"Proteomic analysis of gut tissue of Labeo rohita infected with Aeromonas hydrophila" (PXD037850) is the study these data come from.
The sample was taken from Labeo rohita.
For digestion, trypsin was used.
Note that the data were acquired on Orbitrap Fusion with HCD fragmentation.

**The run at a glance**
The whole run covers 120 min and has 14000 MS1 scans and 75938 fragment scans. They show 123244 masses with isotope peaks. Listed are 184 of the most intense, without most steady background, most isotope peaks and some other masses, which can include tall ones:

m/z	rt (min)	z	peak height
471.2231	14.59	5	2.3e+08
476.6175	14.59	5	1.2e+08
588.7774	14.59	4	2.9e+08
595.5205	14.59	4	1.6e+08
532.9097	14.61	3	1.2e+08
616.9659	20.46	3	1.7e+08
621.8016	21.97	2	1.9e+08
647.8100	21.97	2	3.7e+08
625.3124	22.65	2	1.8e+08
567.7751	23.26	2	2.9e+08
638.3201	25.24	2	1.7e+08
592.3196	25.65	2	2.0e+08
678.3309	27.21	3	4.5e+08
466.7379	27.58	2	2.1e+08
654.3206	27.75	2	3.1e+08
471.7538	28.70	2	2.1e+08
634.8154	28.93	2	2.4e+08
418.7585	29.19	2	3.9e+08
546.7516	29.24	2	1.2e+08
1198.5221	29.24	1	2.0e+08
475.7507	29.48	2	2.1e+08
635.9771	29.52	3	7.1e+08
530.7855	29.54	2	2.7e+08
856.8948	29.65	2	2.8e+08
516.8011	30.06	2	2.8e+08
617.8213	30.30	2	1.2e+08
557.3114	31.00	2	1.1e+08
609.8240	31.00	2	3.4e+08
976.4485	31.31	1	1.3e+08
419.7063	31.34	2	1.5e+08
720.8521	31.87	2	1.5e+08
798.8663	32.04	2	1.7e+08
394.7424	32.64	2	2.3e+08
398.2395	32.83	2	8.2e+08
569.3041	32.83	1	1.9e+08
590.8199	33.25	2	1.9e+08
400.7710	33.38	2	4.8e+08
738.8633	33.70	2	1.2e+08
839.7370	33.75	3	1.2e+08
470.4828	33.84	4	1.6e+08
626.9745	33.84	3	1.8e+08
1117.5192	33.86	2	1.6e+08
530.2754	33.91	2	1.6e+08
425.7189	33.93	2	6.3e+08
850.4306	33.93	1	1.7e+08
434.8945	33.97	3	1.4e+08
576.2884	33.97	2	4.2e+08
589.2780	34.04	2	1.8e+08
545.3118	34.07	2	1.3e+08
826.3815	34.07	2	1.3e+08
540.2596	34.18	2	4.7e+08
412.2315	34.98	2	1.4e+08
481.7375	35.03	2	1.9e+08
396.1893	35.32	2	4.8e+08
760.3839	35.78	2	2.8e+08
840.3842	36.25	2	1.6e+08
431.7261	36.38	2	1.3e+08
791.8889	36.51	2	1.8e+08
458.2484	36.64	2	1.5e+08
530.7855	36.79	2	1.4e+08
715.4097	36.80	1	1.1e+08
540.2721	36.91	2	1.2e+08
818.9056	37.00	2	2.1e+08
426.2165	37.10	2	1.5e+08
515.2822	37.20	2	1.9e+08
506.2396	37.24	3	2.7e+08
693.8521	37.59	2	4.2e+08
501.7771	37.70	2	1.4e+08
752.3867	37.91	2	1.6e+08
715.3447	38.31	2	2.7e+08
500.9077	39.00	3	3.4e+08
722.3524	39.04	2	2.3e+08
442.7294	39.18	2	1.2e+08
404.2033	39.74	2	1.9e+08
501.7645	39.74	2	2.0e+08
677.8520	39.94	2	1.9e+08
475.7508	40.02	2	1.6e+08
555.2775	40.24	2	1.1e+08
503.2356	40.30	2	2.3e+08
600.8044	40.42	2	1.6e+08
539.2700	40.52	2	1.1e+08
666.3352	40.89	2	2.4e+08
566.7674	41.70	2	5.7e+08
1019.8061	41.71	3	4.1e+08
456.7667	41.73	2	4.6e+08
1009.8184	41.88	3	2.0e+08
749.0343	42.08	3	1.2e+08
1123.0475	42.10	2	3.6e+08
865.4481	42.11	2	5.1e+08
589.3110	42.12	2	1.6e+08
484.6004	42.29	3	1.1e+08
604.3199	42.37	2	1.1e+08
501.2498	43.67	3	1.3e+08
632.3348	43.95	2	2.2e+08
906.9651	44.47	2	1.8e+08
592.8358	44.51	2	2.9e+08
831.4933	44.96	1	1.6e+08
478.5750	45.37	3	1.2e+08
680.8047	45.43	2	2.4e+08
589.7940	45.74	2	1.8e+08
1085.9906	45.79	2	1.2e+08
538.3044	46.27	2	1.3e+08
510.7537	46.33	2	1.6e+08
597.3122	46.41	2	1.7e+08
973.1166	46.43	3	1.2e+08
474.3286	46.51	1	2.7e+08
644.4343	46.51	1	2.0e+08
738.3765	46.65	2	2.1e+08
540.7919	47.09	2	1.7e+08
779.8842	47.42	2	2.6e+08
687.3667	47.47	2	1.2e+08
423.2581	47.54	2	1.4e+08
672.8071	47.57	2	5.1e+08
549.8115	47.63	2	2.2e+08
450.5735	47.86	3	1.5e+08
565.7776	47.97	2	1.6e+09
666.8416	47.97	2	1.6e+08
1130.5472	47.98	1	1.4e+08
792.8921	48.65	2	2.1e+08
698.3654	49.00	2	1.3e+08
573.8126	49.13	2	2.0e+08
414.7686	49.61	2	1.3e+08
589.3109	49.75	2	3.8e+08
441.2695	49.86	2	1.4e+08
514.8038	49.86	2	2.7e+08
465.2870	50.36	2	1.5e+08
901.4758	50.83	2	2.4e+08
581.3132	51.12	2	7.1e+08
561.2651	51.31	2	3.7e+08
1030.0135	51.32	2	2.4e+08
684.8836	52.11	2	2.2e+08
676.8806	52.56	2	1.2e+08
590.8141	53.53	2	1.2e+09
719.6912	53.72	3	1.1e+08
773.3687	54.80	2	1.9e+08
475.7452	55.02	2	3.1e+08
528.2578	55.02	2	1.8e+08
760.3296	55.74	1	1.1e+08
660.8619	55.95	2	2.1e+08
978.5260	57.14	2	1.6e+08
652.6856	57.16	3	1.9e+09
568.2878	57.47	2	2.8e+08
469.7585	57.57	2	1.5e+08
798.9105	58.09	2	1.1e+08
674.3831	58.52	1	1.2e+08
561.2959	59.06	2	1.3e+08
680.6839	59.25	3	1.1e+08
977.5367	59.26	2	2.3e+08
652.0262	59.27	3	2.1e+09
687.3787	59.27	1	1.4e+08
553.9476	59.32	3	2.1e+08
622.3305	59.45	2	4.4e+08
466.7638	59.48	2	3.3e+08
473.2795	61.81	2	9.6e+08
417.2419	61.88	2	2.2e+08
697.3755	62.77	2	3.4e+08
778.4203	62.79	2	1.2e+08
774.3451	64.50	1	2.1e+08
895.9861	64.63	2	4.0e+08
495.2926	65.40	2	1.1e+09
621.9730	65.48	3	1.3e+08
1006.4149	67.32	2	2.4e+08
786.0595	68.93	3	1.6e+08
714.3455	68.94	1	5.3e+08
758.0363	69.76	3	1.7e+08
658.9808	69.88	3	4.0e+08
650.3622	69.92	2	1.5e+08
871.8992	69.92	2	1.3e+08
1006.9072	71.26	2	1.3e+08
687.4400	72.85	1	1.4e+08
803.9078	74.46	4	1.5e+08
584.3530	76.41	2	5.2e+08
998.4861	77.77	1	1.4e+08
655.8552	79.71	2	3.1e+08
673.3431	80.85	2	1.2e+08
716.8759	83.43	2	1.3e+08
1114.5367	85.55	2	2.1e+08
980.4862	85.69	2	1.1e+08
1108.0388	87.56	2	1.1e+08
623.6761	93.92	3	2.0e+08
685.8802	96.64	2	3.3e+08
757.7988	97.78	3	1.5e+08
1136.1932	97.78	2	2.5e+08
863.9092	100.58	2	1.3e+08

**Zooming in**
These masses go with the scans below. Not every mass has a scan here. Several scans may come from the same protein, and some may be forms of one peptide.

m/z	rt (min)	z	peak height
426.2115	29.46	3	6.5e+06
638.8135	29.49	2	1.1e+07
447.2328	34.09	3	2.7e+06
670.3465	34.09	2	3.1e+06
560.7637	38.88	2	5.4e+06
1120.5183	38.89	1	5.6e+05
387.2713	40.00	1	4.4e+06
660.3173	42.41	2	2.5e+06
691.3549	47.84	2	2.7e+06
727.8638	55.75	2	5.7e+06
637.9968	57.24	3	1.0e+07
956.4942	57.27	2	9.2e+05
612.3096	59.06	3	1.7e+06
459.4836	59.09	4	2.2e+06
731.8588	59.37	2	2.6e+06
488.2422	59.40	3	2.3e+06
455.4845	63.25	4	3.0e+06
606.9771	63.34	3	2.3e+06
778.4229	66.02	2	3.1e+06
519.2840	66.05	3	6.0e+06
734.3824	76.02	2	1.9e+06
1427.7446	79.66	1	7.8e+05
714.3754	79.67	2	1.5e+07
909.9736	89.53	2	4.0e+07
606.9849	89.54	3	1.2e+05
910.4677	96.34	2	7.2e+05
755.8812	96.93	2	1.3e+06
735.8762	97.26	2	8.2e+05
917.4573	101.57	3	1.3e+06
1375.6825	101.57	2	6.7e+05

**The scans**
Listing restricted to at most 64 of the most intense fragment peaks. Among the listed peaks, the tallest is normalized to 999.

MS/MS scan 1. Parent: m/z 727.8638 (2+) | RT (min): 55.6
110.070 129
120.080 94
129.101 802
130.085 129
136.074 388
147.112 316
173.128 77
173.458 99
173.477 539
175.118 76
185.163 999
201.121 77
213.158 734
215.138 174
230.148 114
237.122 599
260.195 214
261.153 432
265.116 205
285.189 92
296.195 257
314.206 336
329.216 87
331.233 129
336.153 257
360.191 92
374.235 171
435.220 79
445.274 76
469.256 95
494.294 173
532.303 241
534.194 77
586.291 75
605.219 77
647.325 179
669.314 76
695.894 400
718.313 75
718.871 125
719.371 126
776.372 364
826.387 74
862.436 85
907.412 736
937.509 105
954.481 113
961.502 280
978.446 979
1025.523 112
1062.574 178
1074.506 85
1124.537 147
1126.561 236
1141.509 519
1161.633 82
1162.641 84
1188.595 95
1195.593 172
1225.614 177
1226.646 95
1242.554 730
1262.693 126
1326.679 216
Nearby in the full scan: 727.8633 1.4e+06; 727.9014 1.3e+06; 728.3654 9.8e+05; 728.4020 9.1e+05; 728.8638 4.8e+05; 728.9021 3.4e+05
Putative peptide: VLTYAMEDSAINK [0.99]
Annotated peaks: 129.101: y1-H2O; 130.085: y1-NH3; 136.074: imm. Y; 147.112: y1; 185.163: a2; 213.158: b2; 215.138: int. LT; 237.122: int. TY-CO; 261.153: y2; 265.116: int. TY; 296.195: b3-H2O; 314.206: b3; 336.153: int. TYA; 374.235: y3; 445.274: y4; 532.303: y5; 647.325: y6; 669.314: y12-H2O²⁺; 776.372: y7; 907.412: y8; 978.446: y9; 1141.509: y10; 1242.554: y11
Probable co-eluting peptide: KTVTAM[Oxidation]DVVYALK, 2+, precursor 727.90. Ions: 230.148: b2; 260.195: y2; 329.216: b3; 331.233: y3; 494.294: y4; 954.481: y8; 1025.523: y9; 1195.593: b11; 1326.679: y12

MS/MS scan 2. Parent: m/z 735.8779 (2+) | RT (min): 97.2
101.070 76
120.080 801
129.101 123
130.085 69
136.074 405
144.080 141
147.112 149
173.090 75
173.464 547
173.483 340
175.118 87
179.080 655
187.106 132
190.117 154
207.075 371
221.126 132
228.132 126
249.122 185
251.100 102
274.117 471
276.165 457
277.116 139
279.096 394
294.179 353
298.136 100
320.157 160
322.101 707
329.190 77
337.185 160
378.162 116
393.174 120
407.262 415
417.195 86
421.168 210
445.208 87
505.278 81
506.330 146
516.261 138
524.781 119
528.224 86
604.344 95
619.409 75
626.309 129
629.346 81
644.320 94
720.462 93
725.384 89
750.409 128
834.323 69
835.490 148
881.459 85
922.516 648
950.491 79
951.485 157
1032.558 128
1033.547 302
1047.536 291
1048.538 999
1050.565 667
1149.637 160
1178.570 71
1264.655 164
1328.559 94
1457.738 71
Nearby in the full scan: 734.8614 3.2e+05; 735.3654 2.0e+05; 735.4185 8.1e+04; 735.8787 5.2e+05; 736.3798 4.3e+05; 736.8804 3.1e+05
Putative peptide: [Carbamyl]-YDVQSDTLVLFK [0.85] / something unlisted [0.15]
Annotated peaks: 101.070: imm. Q; 120.080: imm. F; 129.101: y1-H2O; 130.085: y1-NH3; 136.074: imm. Y; 147.112: y1; 179.080: a1; 207.075: b1; 228.132: int. VQ; 294.179: y2; 322.101: b2; 393.174: a3; 407.262: y3; 417.195: int. SDTL; 421.168: b3; 506.330: y4; 619.409: y5; 720.462: y6; 834.323: b7-H2O; 835.490: y7; 922.516: y8; 1032.558: y9-H2O; 1033.547: y9-NH3; 1050.565: y9; 1149.637: y10; 1264.655: y11

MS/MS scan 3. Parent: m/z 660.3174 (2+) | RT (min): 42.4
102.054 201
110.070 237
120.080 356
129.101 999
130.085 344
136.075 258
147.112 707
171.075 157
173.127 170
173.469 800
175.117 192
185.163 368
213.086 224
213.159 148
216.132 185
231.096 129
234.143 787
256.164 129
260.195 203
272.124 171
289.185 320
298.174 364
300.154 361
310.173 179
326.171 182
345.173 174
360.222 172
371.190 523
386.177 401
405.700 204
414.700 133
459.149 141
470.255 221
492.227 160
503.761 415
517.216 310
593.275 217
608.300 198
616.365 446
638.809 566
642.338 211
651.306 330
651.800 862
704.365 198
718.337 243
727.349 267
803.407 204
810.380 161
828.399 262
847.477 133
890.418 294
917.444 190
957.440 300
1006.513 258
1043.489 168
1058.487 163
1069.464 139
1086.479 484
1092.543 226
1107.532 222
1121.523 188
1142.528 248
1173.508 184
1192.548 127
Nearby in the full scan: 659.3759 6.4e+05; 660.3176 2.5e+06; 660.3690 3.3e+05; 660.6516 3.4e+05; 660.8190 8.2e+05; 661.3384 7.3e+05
Putative peptide: [Carbamyl]-RADMPLTEESK [0.60] / something unlisted [0.40]
Annotated peaks: 102.054: imm. E; 129.101: y1-H2O; 130.085: y1-NH3; 147.112: y1; 216.132: y2-H2O; 234.143: y2; 345.173: y3-H2O; 386.177: b3; 405.700: b7-H2O²⁺; 414.700: b7²⁺; 492.227: y4; 517.216: b4; 593.275: y5; 651.306: parent-H2O²⁺; 651.800: parent-NH3²⁺; 727.349: b6; 803.407: y7; 810.380: b7-H2O; 828.399: b7; 957.440: b8; 1058.487: a9; 1069.464: b9-NH3; 1086.479: b9; 1173.508: b10

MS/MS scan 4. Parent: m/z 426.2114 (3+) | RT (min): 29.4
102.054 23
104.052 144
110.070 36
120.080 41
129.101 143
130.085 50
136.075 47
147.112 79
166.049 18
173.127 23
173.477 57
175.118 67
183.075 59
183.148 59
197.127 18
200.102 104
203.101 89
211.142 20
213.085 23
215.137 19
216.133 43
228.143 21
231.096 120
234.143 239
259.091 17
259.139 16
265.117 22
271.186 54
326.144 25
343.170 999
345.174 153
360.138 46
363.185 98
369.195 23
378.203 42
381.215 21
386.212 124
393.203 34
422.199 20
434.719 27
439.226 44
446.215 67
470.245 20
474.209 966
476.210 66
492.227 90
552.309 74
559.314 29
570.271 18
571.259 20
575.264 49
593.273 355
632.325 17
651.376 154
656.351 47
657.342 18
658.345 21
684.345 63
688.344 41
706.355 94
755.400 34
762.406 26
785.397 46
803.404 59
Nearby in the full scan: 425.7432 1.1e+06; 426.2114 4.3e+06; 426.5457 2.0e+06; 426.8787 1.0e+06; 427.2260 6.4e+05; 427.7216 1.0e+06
Putative peptide: RADMPLTEESK [0.99]
Annotated peaks: 102.054: imm. E; 104.052: imm. M; 129.101: y1-H2O; 130.085: y1-NH3; 147.112: y1; 183.148: int. PL-CO; 197.127: int. LT-H2O; 203.101: int. TE-CO; 211.142: int. PL; 213.085: int. TE-H2O; 215.137: int. LT; 216.133: y2-H2O; 228.143: b2; 231.096: int. TE; 234.143: y2; 259.091: int. EE; 326.144: b3-NH3; 343.170: b3; 345.174: y3-H2O; 360.138: int. TEE; 363.185: y3; 393.203: b7²⁺; 446.215: a4; 474.209: b4; 492.227: y4; 570.271: int. PLTEE; 571.259: b5; 575.264: y5-H2O; 593.273: y5; 656.351: a6; 684.345: b6; 688.344: y6-H2O; 706.355: y6; 785.397: b7; 803.404: y7

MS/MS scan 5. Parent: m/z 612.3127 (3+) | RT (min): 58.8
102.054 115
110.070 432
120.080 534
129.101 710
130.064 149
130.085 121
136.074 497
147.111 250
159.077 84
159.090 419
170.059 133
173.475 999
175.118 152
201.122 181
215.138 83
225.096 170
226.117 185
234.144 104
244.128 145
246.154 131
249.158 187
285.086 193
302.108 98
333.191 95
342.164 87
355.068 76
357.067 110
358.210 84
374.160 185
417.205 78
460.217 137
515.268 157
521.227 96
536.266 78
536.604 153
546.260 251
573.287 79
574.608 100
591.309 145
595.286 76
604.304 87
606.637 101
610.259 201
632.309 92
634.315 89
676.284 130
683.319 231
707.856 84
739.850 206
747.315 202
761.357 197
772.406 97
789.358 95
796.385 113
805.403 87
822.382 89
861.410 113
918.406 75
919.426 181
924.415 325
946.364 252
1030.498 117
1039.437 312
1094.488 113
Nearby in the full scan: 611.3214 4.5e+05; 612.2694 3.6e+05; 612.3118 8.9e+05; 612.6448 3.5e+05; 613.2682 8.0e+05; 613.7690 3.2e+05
Putative peptide: LDKGDVISFIHSNSM[Oxidation]R [0.90]
Annotated peaks: 110.070: imm. H; 120.080: imm. F; 175.118: y1; 201.122: a2; 342.164: y6-CH4SO²⁺; 374.160: y6²⁺; 536.266: y14³⁺; 546.260: y5-CH4SO; 574.608: y15³⁺; 595.286: y10-H2O²⁺; 610.259: y5; 683.319: y6-CH4SO; 707.856: y13-CH4SO²⁺; 739.850: y13²⁺; 747.315: y6; 822.382: b15-NH3²⁺; 861.410: y15²⁺; 1030.498: y9-CH4SO; 1094.488: y9

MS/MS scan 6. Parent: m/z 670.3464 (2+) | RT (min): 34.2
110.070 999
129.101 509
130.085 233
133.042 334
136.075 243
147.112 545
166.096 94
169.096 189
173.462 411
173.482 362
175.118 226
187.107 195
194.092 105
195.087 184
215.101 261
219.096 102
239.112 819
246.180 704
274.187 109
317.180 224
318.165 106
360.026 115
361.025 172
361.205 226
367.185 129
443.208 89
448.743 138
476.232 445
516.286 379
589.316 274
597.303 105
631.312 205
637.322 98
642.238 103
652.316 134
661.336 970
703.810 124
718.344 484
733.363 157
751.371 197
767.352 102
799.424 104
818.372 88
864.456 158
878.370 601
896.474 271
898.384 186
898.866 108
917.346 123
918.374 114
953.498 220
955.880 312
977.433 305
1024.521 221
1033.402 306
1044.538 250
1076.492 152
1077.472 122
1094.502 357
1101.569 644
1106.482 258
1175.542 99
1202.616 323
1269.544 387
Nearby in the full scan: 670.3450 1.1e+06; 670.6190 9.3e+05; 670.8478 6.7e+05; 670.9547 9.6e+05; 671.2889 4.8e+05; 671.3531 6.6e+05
Putative peptide: HTGPSATVLN[Deamidated]DVK [0.99]
Annotated peaks: 110.070: imm. H; 129.101: y1-H2O; 130.085: y1-NH3; 147.112: y1; 187.107: int. DV-CO; 215.101: int. DV; 239.112: b2; 246.180: y2; 361.205: y3; 367.185: b8-H2O²⁺; 443.208: int. VLN[Deamidated]D; 476.232: y4; 589.316: y5; 661.336: parent-H2O²⁺; 733.363: b8-H2O; 751.371: b8; 864.456: b9; 1076.492: b11-H2O; 1077.472: b11-NH3; 1094.502: b11; 1101.569: y11; 1202.616: y12

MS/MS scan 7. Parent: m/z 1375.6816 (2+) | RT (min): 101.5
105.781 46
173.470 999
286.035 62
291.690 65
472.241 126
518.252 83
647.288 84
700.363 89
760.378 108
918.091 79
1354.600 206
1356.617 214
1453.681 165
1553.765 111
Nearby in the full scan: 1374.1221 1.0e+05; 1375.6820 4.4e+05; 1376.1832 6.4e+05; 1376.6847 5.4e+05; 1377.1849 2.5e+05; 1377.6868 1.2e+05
Putative peptide: SAEALLDANDVVVVGFFQDLEGENAK [0.90]
Annotated peaks: 472.241: b5; 518.252: y5; 647.288: y6; 700.363: b7; 760.378: y7; 1354.600: y12; 1453.681: y13

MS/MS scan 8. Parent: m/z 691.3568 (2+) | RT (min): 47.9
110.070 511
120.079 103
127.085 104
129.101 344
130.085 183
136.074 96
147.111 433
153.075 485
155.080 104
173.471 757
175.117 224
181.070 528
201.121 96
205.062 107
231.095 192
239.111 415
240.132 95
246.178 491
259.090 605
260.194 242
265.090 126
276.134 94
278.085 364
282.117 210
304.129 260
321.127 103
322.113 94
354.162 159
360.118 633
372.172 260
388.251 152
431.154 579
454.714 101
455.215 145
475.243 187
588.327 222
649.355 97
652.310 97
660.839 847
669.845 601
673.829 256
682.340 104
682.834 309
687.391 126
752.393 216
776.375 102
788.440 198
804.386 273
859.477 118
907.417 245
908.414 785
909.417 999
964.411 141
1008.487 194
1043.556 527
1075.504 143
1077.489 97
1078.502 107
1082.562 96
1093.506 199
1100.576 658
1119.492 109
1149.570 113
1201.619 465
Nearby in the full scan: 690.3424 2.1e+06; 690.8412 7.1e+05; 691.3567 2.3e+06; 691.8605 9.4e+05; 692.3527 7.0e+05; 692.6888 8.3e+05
Putative peptide: [Carbamyl]-HTGPSATVLNDVK [0.90]
Annotated peaks: 110.070: imm. H; 129.101: y1-H2O; 130.085: y1-NH3; 147.111: y1; 153.075: a1; 181.070: b1; 246.178: y2; 282.117: b2; 321.127: b3-H2O; 475.243: y4; 588.327: y5; 682.340: parent-H2O²⁺; 682.834: parent-NH3²⁺; 687.391: y6; 788.440: y7; 859.477: y8; 1043.556: y10; 1082.562: y11-H2O; 1100.576: y11; 1119.492: b11-NH3; 1201.619: y12

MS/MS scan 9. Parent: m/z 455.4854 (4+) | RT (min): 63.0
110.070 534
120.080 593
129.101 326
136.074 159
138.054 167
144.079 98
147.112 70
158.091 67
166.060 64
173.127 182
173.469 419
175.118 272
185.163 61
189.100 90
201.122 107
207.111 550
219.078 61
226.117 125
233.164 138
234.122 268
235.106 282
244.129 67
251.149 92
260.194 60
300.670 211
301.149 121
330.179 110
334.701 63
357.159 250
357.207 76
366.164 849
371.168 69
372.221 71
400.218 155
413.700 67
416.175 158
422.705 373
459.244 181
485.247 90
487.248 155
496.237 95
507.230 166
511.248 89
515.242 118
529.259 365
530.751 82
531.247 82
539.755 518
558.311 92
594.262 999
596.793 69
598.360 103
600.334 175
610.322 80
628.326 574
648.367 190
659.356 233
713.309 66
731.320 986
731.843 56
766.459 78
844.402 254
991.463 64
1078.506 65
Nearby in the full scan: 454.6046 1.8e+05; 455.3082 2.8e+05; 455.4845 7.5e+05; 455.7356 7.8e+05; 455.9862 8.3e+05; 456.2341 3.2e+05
Against scan 5, this peptide measures about 16.00 Da lighter. The peaks in common include that scan's y1. Moved by the same mass, divided by the ion's charge: scan 5's y5 to 594.262, y6 to 731.320, y6²⁺ to 366.164, y9 to 1078.506.
Putative peptide: LDKGDVISFIHSNSMR [0.99]
Annotated peaks: 110.070: imm. H; 120.080: imm. F; 158.091: y1-NH3; 175.118: y1; 201.122: a2; 207.111: int. SF-CO; 219.078: int. SM; 235.106: int. SF; 244.129: int. DK; 251.149: int. IH; 301.149: int. DKG; 357.159: y6-H2O²⁺; 357.207: b3; 366.164: y6²⁺; 400.218: int. KGDV; 413.700: y7-H2O²⁺; 416.175: int. DKGD; 422.705: y7²⁺; 485.247: int. SFIH; 496.237: y8²⁺; 507.230: y4; 511.248: b5-H2O; 529.259: b5; 530.751: y9-H2O²⁺; 531.247: y9-NH3²⁺; 539.755: y9²⁺; 594.262: y5; 600.334: a6; 628.326: b6; 713.309: y6-H2O; 731.320: y6; 844.402: y7; 991.463: y8; 1078.506: y9

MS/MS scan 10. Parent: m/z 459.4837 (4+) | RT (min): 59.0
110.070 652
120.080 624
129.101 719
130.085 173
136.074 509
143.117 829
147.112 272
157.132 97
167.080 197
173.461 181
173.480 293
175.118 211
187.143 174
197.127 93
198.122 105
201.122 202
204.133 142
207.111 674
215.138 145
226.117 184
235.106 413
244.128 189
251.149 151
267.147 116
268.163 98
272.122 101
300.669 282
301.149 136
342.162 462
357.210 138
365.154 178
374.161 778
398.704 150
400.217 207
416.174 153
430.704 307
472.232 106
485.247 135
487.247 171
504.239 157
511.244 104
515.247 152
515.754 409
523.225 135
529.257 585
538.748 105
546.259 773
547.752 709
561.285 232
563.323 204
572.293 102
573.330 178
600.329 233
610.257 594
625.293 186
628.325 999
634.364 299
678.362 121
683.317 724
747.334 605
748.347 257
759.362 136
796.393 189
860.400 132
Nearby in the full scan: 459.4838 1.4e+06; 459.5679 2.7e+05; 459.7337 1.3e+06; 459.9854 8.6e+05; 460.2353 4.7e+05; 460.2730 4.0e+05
Same neutral mass as scan 5, at another charge and at about the same time. The peaks in common include that scan's y1, y5 and y6²⁺.
Putative peptide: LDKGDVISFIHSNSM[Oxidation]R [0.99]
Annotated peaks: 110.070: imm. H; 120.080: imm. F; 175.118: y1; 201.122: a2; 272.122: int. GDV; 301.149: int. DKG; 342.162: y6-CH4SO²⁺; 357.210: b3; 365.154: y6-H2O²⁺; 374.161: y6²⁺; 398.704: y7-CH4SO²⁺; 400.217: int. KGDV; 416.174: int. DKGD; 430.704: y7²⁺; 485.247: int. SFIH; 504.239: y8²⁺; 511.244: b5-H2O; 515.754: y9-CH4SO²⁺; 523.225: y4; 529.257: b5; 538.748: y9-H2O²⁺; 546.259: y5-CH4SO; 547.752: y9²⁺; 600.329: a6; 610.257: y5; 628.325: b6; 683.317: y6-CH4SO; 860.400: y7

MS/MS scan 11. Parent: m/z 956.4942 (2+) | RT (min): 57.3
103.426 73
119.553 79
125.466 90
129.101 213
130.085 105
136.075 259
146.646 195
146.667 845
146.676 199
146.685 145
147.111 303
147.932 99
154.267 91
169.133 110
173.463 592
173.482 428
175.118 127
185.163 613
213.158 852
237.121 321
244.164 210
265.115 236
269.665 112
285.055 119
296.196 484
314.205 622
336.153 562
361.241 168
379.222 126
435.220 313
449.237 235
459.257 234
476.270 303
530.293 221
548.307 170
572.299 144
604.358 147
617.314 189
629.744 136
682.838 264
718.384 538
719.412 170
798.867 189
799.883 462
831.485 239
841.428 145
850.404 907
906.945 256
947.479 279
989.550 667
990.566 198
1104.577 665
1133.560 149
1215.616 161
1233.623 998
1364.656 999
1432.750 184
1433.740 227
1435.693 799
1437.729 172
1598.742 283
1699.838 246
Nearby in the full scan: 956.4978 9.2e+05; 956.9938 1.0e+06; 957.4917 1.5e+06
Relative to scan 1, the neutral mass is about 457.26 Da heavier. Shared peaks include that scan's b2, b3 and y1. Shifted by that mass: scan 1's y3 to 831.485 (y7 here), y5 to 989.550 (y9 here), y6 to 1104.577 (y10 here), y7 to 1233.623 (y11 here), y8 to 1364.656 (y12 here).
Putative peptide: VLTYAMEDSAINKDTLK [0.99]
Annotated peaks: 129.101: y1-H2O; 130.085: y1-NH3; 136.075: imm. Y; 147.111: y1; 185.163: a2; 213.158: b2; 237.121: int. TY-CO; 265.115: int. TY; 296.196: b3-H2O; 314.205: b3; 336.153: int. TYA; 361.241: y3; 449.237: int. LTYA; 459.257: b4-H2O; 476.270: y4; 530.293: b5-H2O; 548.307: b5; 604.358: y5; 617.314: y11²⁺; 682.838: y12²⁺; 799.883: y14²⁺; 831.485: y7; 850.404: y15²⁺; 906.945: y16²⁺; 947.479: parent-H2O²⁺; 989.550: y9; 1104.577: y10; 1215.616: y11-H2O; 1233.623: y11; 1364.656: y12; 1435.693: y13; 1598.742: y14

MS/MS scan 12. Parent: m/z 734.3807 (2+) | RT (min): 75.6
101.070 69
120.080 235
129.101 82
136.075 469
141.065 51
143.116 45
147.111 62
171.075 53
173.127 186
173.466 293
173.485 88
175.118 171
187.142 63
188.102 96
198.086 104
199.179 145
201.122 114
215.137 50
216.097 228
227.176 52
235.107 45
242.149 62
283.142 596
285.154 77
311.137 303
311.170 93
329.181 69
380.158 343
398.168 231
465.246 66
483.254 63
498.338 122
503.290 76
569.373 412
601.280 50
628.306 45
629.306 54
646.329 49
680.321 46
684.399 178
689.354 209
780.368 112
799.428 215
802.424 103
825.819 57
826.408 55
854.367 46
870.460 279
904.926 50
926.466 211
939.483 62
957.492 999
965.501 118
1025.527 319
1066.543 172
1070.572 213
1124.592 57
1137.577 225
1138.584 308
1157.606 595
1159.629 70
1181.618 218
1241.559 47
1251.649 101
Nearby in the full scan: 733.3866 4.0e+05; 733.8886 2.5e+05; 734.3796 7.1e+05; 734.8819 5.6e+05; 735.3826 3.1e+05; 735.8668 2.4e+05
Putative peptide: YFSISADDAPIIR [0.99]
Annotated peaks: 120.080: imm. F; 136.075: imm. Y; 173.127: int. SI-CO; 175.118: y1; 199.179: int. II-CO; 201.122: int. SI; 227.176: int. II; 235.107: int. FS; 283.142: a2; 311.137: b2; 380.158: b3-H2O; 398.168: b3; 498.338: y4; 569.373: y5; 684.399: y6; 799.428: y7; 870.460: y8; 939.483: y9-H2O; 957.492: y9; 1070.572: y10; 1157.606: y11

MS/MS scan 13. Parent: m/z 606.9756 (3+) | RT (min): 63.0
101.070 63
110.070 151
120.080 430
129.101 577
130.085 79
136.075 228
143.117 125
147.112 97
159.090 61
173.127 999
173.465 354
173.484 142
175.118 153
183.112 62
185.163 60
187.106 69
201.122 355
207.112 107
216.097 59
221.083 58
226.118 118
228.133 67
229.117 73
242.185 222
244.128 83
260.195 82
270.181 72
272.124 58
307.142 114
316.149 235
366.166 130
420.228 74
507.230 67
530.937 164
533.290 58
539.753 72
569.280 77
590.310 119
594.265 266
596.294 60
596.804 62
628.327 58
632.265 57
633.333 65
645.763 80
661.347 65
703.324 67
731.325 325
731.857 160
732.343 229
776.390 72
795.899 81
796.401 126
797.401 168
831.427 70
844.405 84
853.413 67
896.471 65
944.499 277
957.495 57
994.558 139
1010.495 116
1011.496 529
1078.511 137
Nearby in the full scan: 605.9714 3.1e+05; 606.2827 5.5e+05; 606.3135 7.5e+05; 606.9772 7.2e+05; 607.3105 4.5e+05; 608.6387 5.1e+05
Same neutral mass as scan 9, in a different charge state and at about the same time. Shared peaks include scan 9's y1, y4, y5, y6, y6²⁺, y7, y9 and y9²⁺.
Putative peptide: LDKGDVISFIHSNSMR [0.99]
Annotated peaks: 110.070: imm. H; 120.080: imm. F; 175.118: y1; 201.122: a2; 229.117: b2; 272.124: int. GDV; 366.166: y6²⁺; 507.230: y4; 530.937: y14³⁺; 539.753: y9²⁺; 569.280: y15³⁺; 594.265: y5; 596.294: y10²⁺; 628.327: b6; 731.325: y6; 731.857: y13²⁺; 795.899: y14²⁺; 796.401: y14²⁺ 13C; 844.405: y7; 853.413: y15²⁺; 957.495: b9-H2O; 1078.511: y9

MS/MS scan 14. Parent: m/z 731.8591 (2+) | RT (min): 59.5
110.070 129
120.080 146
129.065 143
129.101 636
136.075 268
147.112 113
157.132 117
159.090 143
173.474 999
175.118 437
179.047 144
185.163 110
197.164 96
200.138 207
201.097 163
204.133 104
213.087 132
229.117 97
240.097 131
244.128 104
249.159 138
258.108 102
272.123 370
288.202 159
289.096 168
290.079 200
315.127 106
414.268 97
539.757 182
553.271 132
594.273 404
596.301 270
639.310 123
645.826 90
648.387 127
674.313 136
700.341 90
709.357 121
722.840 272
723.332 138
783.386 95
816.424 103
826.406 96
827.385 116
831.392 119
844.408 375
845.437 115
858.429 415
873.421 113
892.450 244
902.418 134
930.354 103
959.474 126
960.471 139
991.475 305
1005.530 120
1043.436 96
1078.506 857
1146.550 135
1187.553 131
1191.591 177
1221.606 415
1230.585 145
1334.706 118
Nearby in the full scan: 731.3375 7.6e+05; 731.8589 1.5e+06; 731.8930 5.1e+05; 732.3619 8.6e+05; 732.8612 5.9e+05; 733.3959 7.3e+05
Against scan 13, the neutral mass is about 356.20 Da lighter. Shared peaks include that scan's y1, y7, y9, y9²⁺ and y10²⁺. Moved by the same mass: scan 13's b6 to 272.123 (b3 here).
Putative peptide: GDVISFIHSNSMR [0.99]
Annotated peaks: 110.070: imm. H; 120.080: imm. F; 175.118: y1; 244.128: a3; 272.123: b3; 539.757: y9²⁺; 596.301: y10²⁺; 645.826: y11²⁺; 826.406: y7-H2O; 827.385: y7-NH3; 844.408: y7; 991.475: y8; 1078.506: y9; 1191.591: y10

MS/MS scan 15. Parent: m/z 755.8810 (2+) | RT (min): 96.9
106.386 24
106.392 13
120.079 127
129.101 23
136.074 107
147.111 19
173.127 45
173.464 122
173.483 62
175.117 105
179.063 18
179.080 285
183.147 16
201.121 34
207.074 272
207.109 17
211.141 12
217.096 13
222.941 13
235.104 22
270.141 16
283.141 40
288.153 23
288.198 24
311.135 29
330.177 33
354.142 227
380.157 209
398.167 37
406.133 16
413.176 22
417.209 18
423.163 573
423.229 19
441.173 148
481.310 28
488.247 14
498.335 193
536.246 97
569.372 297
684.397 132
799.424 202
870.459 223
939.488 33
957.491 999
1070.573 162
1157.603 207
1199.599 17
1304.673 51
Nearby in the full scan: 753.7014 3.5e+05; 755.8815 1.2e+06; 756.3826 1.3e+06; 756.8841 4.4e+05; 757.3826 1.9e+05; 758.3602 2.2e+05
Against scan 12, the neutral mass is about 43.00 Da heavier. Recurring here: that scan's y4, y5, y6, y7, y8, y9, y10 and y11. Moved by the same mass: scan 12's b2 to 354.142, b3 to 441.173.
Putative peptide: [Carbamyl]-YFSISADDAPIIR [0.90]
Annotated peaks: 120.079: imm. F; 136.074: imm. Y; 173.127: int. SI-CO; 175.117: y1; 179.080: a1; 183.147: int. PI-CO; 201.121: int. SI; 207.074: b1; 207.109: int. FS-CO; 211.141: int. PI; 217.096: int. FS-H2O; 235.104: int. FS; 270.141: int. SIS-H2O; 288.153: int. SIS; 288.198: y2; 354.142: b2; 413.176: a3; 423.163: b3-H2O; 441.173: b3; 481.310: y4-NH3; 498.335: y4; 536.246: b4-H2O; 569.372: y5; 684.397: y6; 799.424: y7; 870.459: y8; 939.488: y9-H2O; 957.491: y9; 1070.573: y10; 1157.603: y11; 1304.673: y12

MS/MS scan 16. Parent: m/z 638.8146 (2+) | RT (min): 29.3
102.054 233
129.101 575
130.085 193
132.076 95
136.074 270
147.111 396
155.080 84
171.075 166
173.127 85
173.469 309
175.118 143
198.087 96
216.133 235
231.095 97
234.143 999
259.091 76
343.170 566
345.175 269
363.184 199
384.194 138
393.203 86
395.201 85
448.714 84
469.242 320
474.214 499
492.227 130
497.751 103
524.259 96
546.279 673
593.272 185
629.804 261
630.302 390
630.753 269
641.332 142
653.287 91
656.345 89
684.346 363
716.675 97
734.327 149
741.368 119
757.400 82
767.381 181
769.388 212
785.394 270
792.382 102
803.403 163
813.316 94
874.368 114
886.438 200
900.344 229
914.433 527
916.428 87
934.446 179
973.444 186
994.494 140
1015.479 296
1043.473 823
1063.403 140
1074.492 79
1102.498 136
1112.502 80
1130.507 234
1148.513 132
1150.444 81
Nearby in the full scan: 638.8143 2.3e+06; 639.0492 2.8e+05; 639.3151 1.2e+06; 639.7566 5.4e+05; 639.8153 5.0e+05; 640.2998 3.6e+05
The same neutral mass as scan 4, in a different charge state and at about the same time. The peaks in common include scan 4's b7, b7²⁺, y1, y2, y3, y4, y5 and y7.
Putative peptide: RADMPLTEESK [0.99]
Annotated peaks: 102.054: imm. E; 129.101: y1-H2O; 130.085: y1-NH3; 147.111: y1; 216.133: y2-H2O; 231.095: int. TE; 234.143: y2; 259.091: int. EE; 343.170: b3; 345.175: y3-H2O; 363.184: y3; 384.194: b7-H2O²⁺; 393.203: b7²⁺; 448.714: b8-H2O²⁺; 474.214: b4; 492.227: y4; 593.272: y5; 629.804: parent-H2O²⁺; 630.302: parent-NH3²⁺; 656.345: a6; 684.346: b6; 757.400: a7; 767.381: b7-H2O; 785.394: b7; 803.403: y7; 886.438: a8; 914.433: b8; 916.428: y8-H2O; 934.446: y8; 1015.479: a9; 1043.473: b9; 1102.498: y10-H2O; 1112.502: b10-H2O; 1130.507: b10

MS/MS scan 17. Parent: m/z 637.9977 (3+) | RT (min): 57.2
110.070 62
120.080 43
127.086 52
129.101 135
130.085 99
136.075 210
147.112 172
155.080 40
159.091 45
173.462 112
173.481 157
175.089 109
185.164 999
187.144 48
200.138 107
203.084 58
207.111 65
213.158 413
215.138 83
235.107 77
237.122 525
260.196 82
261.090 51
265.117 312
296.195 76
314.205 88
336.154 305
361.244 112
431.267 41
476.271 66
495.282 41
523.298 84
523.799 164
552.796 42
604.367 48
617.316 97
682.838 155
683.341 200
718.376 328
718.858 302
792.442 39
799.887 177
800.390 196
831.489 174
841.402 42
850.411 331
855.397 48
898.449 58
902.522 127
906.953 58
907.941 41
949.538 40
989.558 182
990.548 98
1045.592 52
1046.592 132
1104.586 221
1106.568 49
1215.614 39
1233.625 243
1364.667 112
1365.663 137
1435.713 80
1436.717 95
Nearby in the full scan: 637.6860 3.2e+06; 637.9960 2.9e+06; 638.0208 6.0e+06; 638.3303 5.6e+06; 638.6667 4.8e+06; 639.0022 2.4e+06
Same neutral mass as scan 11, in a different charge state and at about the same time. The peaks in common include that scan's y11, y11²⁺, y12, y12²⁺, y13, y14²⁺, y15²⁺ and y16²⁺.
Putative peptide: VLTYAMEDSAINKDTLK [0.99]
Annotated peaks: 129.101: y1-H2O; 130.085: y1-NH3; 136.075: imm. Y; 147.112: y1; 175.089: int. AM-CO; 185.164: a2; 187.144: int. LT-CO; 203.084: int. AM; 207.111: int. YA-CO; 213.158: b2; 215.138: int. LT; 235.107: int. YA; 237.122: int. TY-CO; 260.196: y2; 261.090: int. ME; 265.117: int. TY; 296.195: b3-H2O; 314.205: b3; 336.154: int. TYA; 361.244: y3; 476.271: y4; 495.282: y9²⁺; 552.796: y10²⁺; 604.367: y5; 617.316: y11²⁺; 682.838: y12²⁺; 683.341: y12²⁺ 13C; 718.858: b13²⁺; 799.887: y14²⁺; 800.390: y14²⁺ 13C; 831.489: y7; 841.402: y15-H2O²⁺; 850.411: y15²⁺; 898.449: y16-NH3²⁺; 902.522: y8; 906.953: y16²⁺; 989.558: y9; 1104.586: y10; 1215.614: y11-H2O; 1233.625: y11; 1364.667: y12; 1365.663: y12 13C; 1435.713: y13; 1436.717: b13

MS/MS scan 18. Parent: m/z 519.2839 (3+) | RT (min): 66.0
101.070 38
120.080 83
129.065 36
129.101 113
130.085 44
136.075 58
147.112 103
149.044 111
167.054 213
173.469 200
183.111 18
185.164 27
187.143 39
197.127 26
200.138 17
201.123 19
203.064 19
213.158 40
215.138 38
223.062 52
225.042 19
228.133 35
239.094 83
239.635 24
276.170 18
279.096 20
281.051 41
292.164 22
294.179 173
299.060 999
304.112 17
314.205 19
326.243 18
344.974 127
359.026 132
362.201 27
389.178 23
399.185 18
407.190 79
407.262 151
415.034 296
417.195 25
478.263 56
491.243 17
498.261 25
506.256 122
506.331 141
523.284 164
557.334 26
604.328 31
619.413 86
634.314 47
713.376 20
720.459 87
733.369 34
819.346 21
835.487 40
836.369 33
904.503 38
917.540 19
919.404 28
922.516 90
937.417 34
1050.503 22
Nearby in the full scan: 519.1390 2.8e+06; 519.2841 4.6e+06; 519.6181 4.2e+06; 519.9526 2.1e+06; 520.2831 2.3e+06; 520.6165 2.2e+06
Relative to scan 2, this peptide measures about 85.09 Da heavier. Recurring here: that scan's y1, y2, y3, y4, y5, y6, y7 and y8. Shifted by that mass: that scan's b1 to 292.164 (b2 here), b2 to 407.190 (b3 here), b3 to 506.256 (b4 here).
Putative peptide: KYDVQSDTLVLFK [0.99]
Annotated peaks: 101.070: imm. Q; 120.080: imm. F; 129.101: y1-H2O; 130.085: y1-NH3; 136.075: imm. Y; 147.112: y1; 276.170: y2-H2O; 292.164: b2; 294.179: y2; 304.112: int. SDT; 314.205: int. TLV; 326.243: int. LVL; 389.178: b3-H2O; 407.190: b3; 407.262: y3; 417.195: int. SDTL; 478.263: a4; 506.256: b4; 506.331: y4; 619.413: y5; 634.314: b5; 720.459: y6; 819.346: b7-NH3; 835.487: y7; 836.369: b7; 904.503: y8-H2O; 919.404: b8-H2O; 922.516: y8; 937.417: b8; 1050.503: b9

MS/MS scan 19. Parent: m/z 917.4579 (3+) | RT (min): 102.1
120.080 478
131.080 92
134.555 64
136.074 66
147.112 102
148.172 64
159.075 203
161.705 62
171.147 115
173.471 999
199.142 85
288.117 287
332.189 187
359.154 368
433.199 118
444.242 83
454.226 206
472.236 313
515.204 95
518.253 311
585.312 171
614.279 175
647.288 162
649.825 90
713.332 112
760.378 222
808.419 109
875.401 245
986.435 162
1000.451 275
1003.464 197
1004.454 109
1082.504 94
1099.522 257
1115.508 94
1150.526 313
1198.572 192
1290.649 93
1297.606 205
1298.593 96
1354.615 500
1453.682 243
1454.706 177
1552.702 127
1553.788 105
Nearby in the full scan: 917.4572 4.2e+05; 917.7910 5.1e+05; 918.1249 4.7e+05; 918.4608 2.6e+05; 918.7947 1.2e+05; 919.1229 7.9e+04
Same neutral mass as scan 7, in a different charge state. The peaks in common include scan 7's b5, y5, y6, y7, y12 and y13.
Putative peptide: SAEALLDANDVVVVGFFQDLEGENAK [0.99]
Annotated peaks: 120.080: imm. F; 131.080: a2; 147.112: y1; 159.075: b2; 171.147: int. VV-CO; 199.142: int. VV; 288.117: b3; 332.189: y3; 359.154: b4; 444.242: a5; 454.226: b5-H2O; 472.236: b5; 518.253: y5; 647.288: y6; 760.378: y7; 875.401: y8; 986.435: y9-NH3; 1000.451: b10; 1003.464: y9; 1099.522: b11; 1150.526: y10; 1297.606: y11; 1354.615: y12; 1453.682: y13

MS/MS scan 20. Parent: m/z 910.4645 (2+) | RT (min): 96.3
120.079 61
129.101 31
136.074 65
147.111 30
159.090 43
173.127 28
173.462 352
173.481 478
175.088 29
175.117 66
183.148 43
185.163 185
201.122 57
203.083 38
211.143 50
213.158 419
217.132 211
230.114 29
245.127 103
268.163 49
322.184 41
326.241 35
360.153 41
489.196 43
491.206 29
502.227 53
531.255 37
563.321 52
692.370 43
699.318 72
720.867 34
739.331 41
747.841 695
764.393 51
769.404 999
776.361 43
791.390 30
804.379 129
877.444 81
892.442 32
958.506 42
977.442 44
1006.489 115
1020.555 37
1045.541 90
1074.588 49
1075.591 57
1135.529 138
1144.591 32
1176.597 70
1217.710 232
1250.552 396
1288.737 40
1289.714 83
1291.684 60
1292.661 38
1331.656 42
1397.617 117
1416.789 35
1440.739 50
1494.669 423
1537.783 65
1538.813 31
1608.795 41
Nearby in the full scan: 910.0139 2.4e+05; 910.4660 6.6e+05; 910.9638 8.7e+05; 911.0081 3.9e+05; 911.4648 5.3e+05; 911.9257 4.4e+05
Putative peptide: LVIPFN[Deamidated]EENAEQIFR [0.99]
Annotated peaks: 120.079: imm. F; 175.117: y1; 183.148: int. IP-CO; 185.163: a2; 211.143: int. IP; 213.158: b2; 217.132: int. PF-CO; 245.127: int. PF; 322.184: y2; 326.241: b3; 360.153: int. PFN[Deamidated]; 489.196: int. PFN[Deamidated]E; 563.321: y4; 692.370: y5; 699.318: y11²⁺; 739.331: y12-NH3²⁺; 747.841: y12²⁺; 804.379: y13²⁺; 877.444: y7; 1006.489: y8; 1135.529: y9; 1250.552: y10; 1397.617: y11; 1494.669: y12

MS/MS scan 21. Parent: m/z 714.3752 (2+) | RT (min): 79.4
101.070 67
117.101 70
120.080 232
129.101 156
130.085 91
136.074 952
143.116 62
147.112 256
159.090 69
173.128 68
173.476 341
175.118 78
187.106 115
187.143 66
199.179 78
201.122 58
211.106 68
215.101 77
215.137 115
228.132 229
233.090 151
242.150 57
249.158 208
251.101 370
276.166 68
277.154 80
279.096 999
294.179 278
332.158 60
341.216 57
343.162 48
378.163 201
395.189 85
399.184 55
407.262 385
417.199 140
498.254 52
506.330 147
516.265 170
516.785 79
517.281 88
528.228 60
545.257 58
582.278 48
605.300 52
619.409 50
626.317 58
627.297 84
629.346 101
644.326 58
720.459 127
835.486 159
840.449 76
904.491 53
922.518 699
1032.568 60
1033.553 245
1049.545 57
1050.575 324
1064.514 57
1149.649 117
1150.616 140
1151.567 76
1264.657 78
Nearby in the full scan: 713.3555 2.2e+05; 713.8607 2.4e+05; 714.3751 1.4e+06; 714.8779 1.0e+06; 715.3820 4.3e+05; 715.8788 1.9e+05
Relative to scan 2, the neutral mass is about 43.01 Da lighter. Recurring here: that scan's y3, y4, y5, y6, y7, y8, y9 and y10. Moved by the same mass: that scan's b2 to 279.096, b3 to 378.163.
Putative peptide: YDVQSDTLVLFK [0.99]
Annotated peaks: 101.070: imm. Q; 120.080: imm. F; 129.101: y1-H2O; 130.085: y1-NH3; 136.074: imm. Y; 147.112: y1; 187.106: int. DV-CO; 187.143: int. TL-CO; 215.101: int. DV; 215.137: int. TL; 228.132: int. VQ; 251.101: a2; 276.166: y2-H2O; 277.154: y2-NH3; 279.096: b2; 294.179: y2; 343.162: int. DVQ; 378.163: b3; 407.262: y3; 506.330: y4; 516.785: y9-H2O²⁺; 517.281: y9-NH3²⁺; 619.409: y5; 720.459: y6; 835.486: y7; 922.518: y8; 1032.568: y9-H2O; 1033.553: y9-NH3; 1050.575: y9; 1149.649: y10

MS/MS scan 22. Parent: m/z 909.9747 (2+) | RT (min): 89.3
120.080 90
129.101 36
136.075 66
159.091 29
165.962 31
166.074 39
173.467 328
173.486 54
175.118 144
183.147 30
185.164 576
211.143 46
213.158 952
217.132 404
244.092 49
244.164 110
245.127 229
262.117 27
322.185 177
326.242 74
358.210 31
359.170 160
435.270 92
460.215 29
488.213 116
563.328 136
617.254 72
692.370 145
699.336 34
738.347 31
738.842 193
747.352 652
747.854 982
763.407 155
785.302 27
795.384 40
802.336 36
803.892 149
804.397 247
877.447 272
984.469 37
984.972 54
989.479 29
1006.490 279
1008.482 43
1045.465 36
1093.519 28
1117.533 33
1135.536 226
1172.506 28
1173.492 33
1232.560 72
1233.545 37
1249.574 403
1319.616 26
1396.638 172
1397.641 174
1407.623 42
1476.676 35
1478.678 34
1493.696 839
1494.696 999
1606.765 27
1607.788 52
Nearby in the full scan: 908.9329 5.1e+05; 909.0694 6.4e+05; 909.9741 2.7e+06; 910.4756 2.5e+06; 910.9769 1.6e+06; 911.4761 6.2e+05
Compared with scan 20, the neutral mass is about 0.98 Da lighter. Recurring here: that scan's b3, y1, y2, y4, y5, y7, y8 and y9. Shifted by that mass, divided by the ion's charge: that scan's y10 to 1249.574, y11 to 1396.638, y12 to 1493.696, y12²⁺ to 747.352, y13²⁺ to 803.892.
Putative peptide: LVIPFNEENAEQIFR [0.99]
Annotated peaks: 120.080: imm. F; 175.118: y1; 183.147: int. IP-CO; 185.164: a2; 211.143: int. IP; 213.158: b2; 217.132: int. PF-CO; 244.092: int. NE; 245.127: int. PF; 262.117: int. FN; 322.185: y2; 326.242: b3; 358.210: int. IPF; 359.170: int. PFN; 435.270: y3; 488.213: int. PFNE; 563.328: y4; 617.254: int. PFNEE; 692.370: y5; 738.347: y12-H2O²⁺; 738.842: y12-NH3²⁺; 747.352: y12²⁺; 747.854: y12²⁺ 13C; 763.407: y6; 795.384: y13-NH3²⁺; 803.892: y13²⁺; 804.397: y13²⁺ 13C; 877.447: y7; 1006.490: y8; 1135.536: y9; 1249.574: y10; 1396.638: y11; 1397.641: y11 13C; 1476.676: y12-NH3; 1493.696: y12; 1494.696: y12 13C; 1606.765: y13

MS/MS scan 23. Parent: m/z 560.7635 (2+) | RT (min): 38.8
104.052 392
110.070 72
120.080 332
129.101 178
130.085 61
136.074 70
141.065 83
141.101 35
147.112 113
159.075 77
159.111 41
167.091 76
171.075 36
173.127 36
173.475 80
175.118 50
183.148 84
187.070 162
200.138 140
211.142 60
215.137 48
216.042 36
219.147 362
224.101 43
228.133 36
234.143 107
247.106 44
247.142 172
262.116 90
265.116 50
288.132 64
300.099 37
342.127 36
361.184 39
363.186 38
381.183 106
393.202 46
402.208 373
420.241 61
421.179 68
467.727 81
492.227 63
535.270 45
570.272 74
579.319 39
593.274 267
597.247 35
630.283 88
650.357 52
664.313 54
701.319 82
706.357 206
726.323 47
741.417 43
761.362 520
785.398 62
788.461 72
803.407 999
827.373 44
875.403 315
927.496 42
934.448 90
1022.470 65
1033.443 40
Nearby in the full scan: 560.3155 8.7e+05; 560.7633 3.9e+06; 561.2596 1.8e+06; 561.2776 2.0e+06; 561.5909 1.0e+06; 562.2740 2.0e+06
Relative to scan 4, this peptide measures about 156.10 Da lighter. Shared peaks include scan 4's y1, y2, y3, y4, y5, y6 and y7. Moved by the same mass: scan 4's b3 to 187.070 (b2 here).
Putative peptide: ADMPLTEESK [0.99]
Annotated peaks: 104.052: imm. M; 129.101: y1-H2O; 130.085: y1-NH3; 147.112: y1; 159.075: a2; 183.148: int. PL-CO; 187.070: b2; 211.142: int. PL; 215.137: int. LT; 234.143: y2; 288.132: y5-H2O²⁺; 300.099: b3-H2O; 363.186: y3; 393.202: y7-H2O²⁺; 402.208: y7²⁺; 467.727: y8²⁺; 492.227: y4; 570.272: int. PLTEE; 593.274: y5; 706.357: y6; 785.398: y7-H2O; 803.407: y7; 934.448: y8

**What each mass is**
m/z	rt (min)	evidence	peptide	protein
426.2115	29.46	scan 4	RADMPLTEESK	Protein disulfide-isomerase (A0ABQ8N100)
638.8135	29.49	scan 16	RADMPLTEESK	Protein disulfide-isomerase (A0ABQ8N100)
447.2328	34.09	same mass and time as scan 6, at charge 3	HTGPSATVLN[Deamidated]DVK	Protein disulfide-isomerase (A0ABQ8N100)
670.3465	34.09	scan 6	HTGPSATVLN[Deamidated]DVK	Protein disulfide-isomerase (A0ABQ8N100)
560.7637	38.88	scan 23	ADMPLTEESK	Protein disulfide-isomerase (A0ABQ8N100)
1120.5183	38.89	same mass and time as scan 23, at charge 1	ADMPLTEESK	Protein disulfide-isomerase (A0ABQ8N100)
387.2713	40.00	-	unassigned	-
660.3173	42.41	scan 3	[Carbamyl]-RADMPLTEESK (uncertain)	Protein disulfide-isomerase (A0ABQ8N100), if the peptide is right
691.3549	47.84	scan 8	[Carbamyl]-HTGPSATVLNDVK	Protein disulfide-isomerase (A0ABQ8N100)
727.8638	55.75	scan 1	VLTYAMEDSAINK	Protein disulfide-isomerase (A0ABQ8N100)
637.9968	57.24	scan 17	VLTYAMEDSAINKDTLK	Protein disulfide-isomerase (A0ABQ8N100)
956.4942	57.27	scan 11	VLTYAMEDSAINKDTLK	Protein disulfide-isomerase (A0ABQ8N100)
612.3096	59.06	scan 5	LDKGDVISFIHSNSM[Oxidation]R	Protein disulfide-isomerase (A0ABQ8N100)
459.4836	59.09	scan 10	LDKGDVISFIHSNSM[Oxidation]R	Protein disulfide-isomerase (A0ABQ8N100)
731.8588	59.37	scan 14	GDVISFIHSNSMR	Protein disulfide-isomerase (A0ABQ8N100)
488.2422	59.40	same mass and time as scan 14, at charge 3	GDVISFIHSNSMR	Protein disulfide-isomerase (A0ABQ8N100)
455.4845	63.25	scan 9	LDKGDVISFIHSNSMR	Protein disulfide-isomerase (A0ABQ8N100)
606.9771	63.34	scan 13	LDKGDVISFIHSNSMR	Protein disulfide-isomerase (A0ABQ8N100)
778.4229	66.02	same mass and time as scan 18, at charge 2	KYDVQSDTLVLFK	Protein disulfide-isomerase (A0ABQ8N100)
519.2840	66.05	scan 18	KYDVQSDTLVLFK	Protein disulfide-isomerase (A0ABQ8N100)
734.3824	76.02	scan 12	YFSISADDAPIIR	Protein disulfide-isomerase (A0ABQ8N100)
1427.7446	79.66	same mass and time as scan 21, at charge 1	YDVQSDTLVLFK	Protein disulfide-isomerase (A0ABQ8N100)
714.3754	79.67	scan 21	YDVQSDTLVLFK	Protein disulfide-isomerase (A0ABQ8N100)
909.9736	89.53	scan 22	LVIPFNEENAEQIFR	Protein disulfide-isomerase (A0ABQ8N100)
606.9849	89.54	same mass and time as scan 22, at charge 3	LVIPFNEENAEQIFR	Protein disulfide-isomerase (A0ABQ8N100)
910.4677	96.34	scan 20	LVIPFN[Deamidated]EENAEQIFR	Protein disulfide-isomerase (A0ABQ8N100)
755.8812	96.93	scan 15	[Carbamyl]-YFSISADDAPIIR	Protein disulfide-isomerase (A0ABQ8N100)
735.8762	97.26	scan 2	[Carbamyl]-YDVQSDTLVLFK	Protein disulfide-isomerase (A0ABQ8N100)
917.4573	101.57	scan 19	SAEALLDANDVVVVGFFQDLEGENAK	Protein disulfide-isomerase (A0ABQ8N100)
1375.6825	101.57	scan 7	SAEALLDANDVVVVGFFQDLEGENAK	Protein disulfide-isomerase (A0ABQ8N100)

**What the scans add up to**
- Scans 1, 2, 4, 5, 6, 7, 8, 9, 10, 11, 12, 13, 14, 15, 16, 17, 18, 19, 20, 21, 22 and 23: 12 peptides of Protein disulfide-isomerase (H4Q32_005533, A0ABQ8N100). These scans cover residues 172-210, 235-247, 253-294, 348-360 and 367-383 of its 587 residues. Scan 3 may belong here too.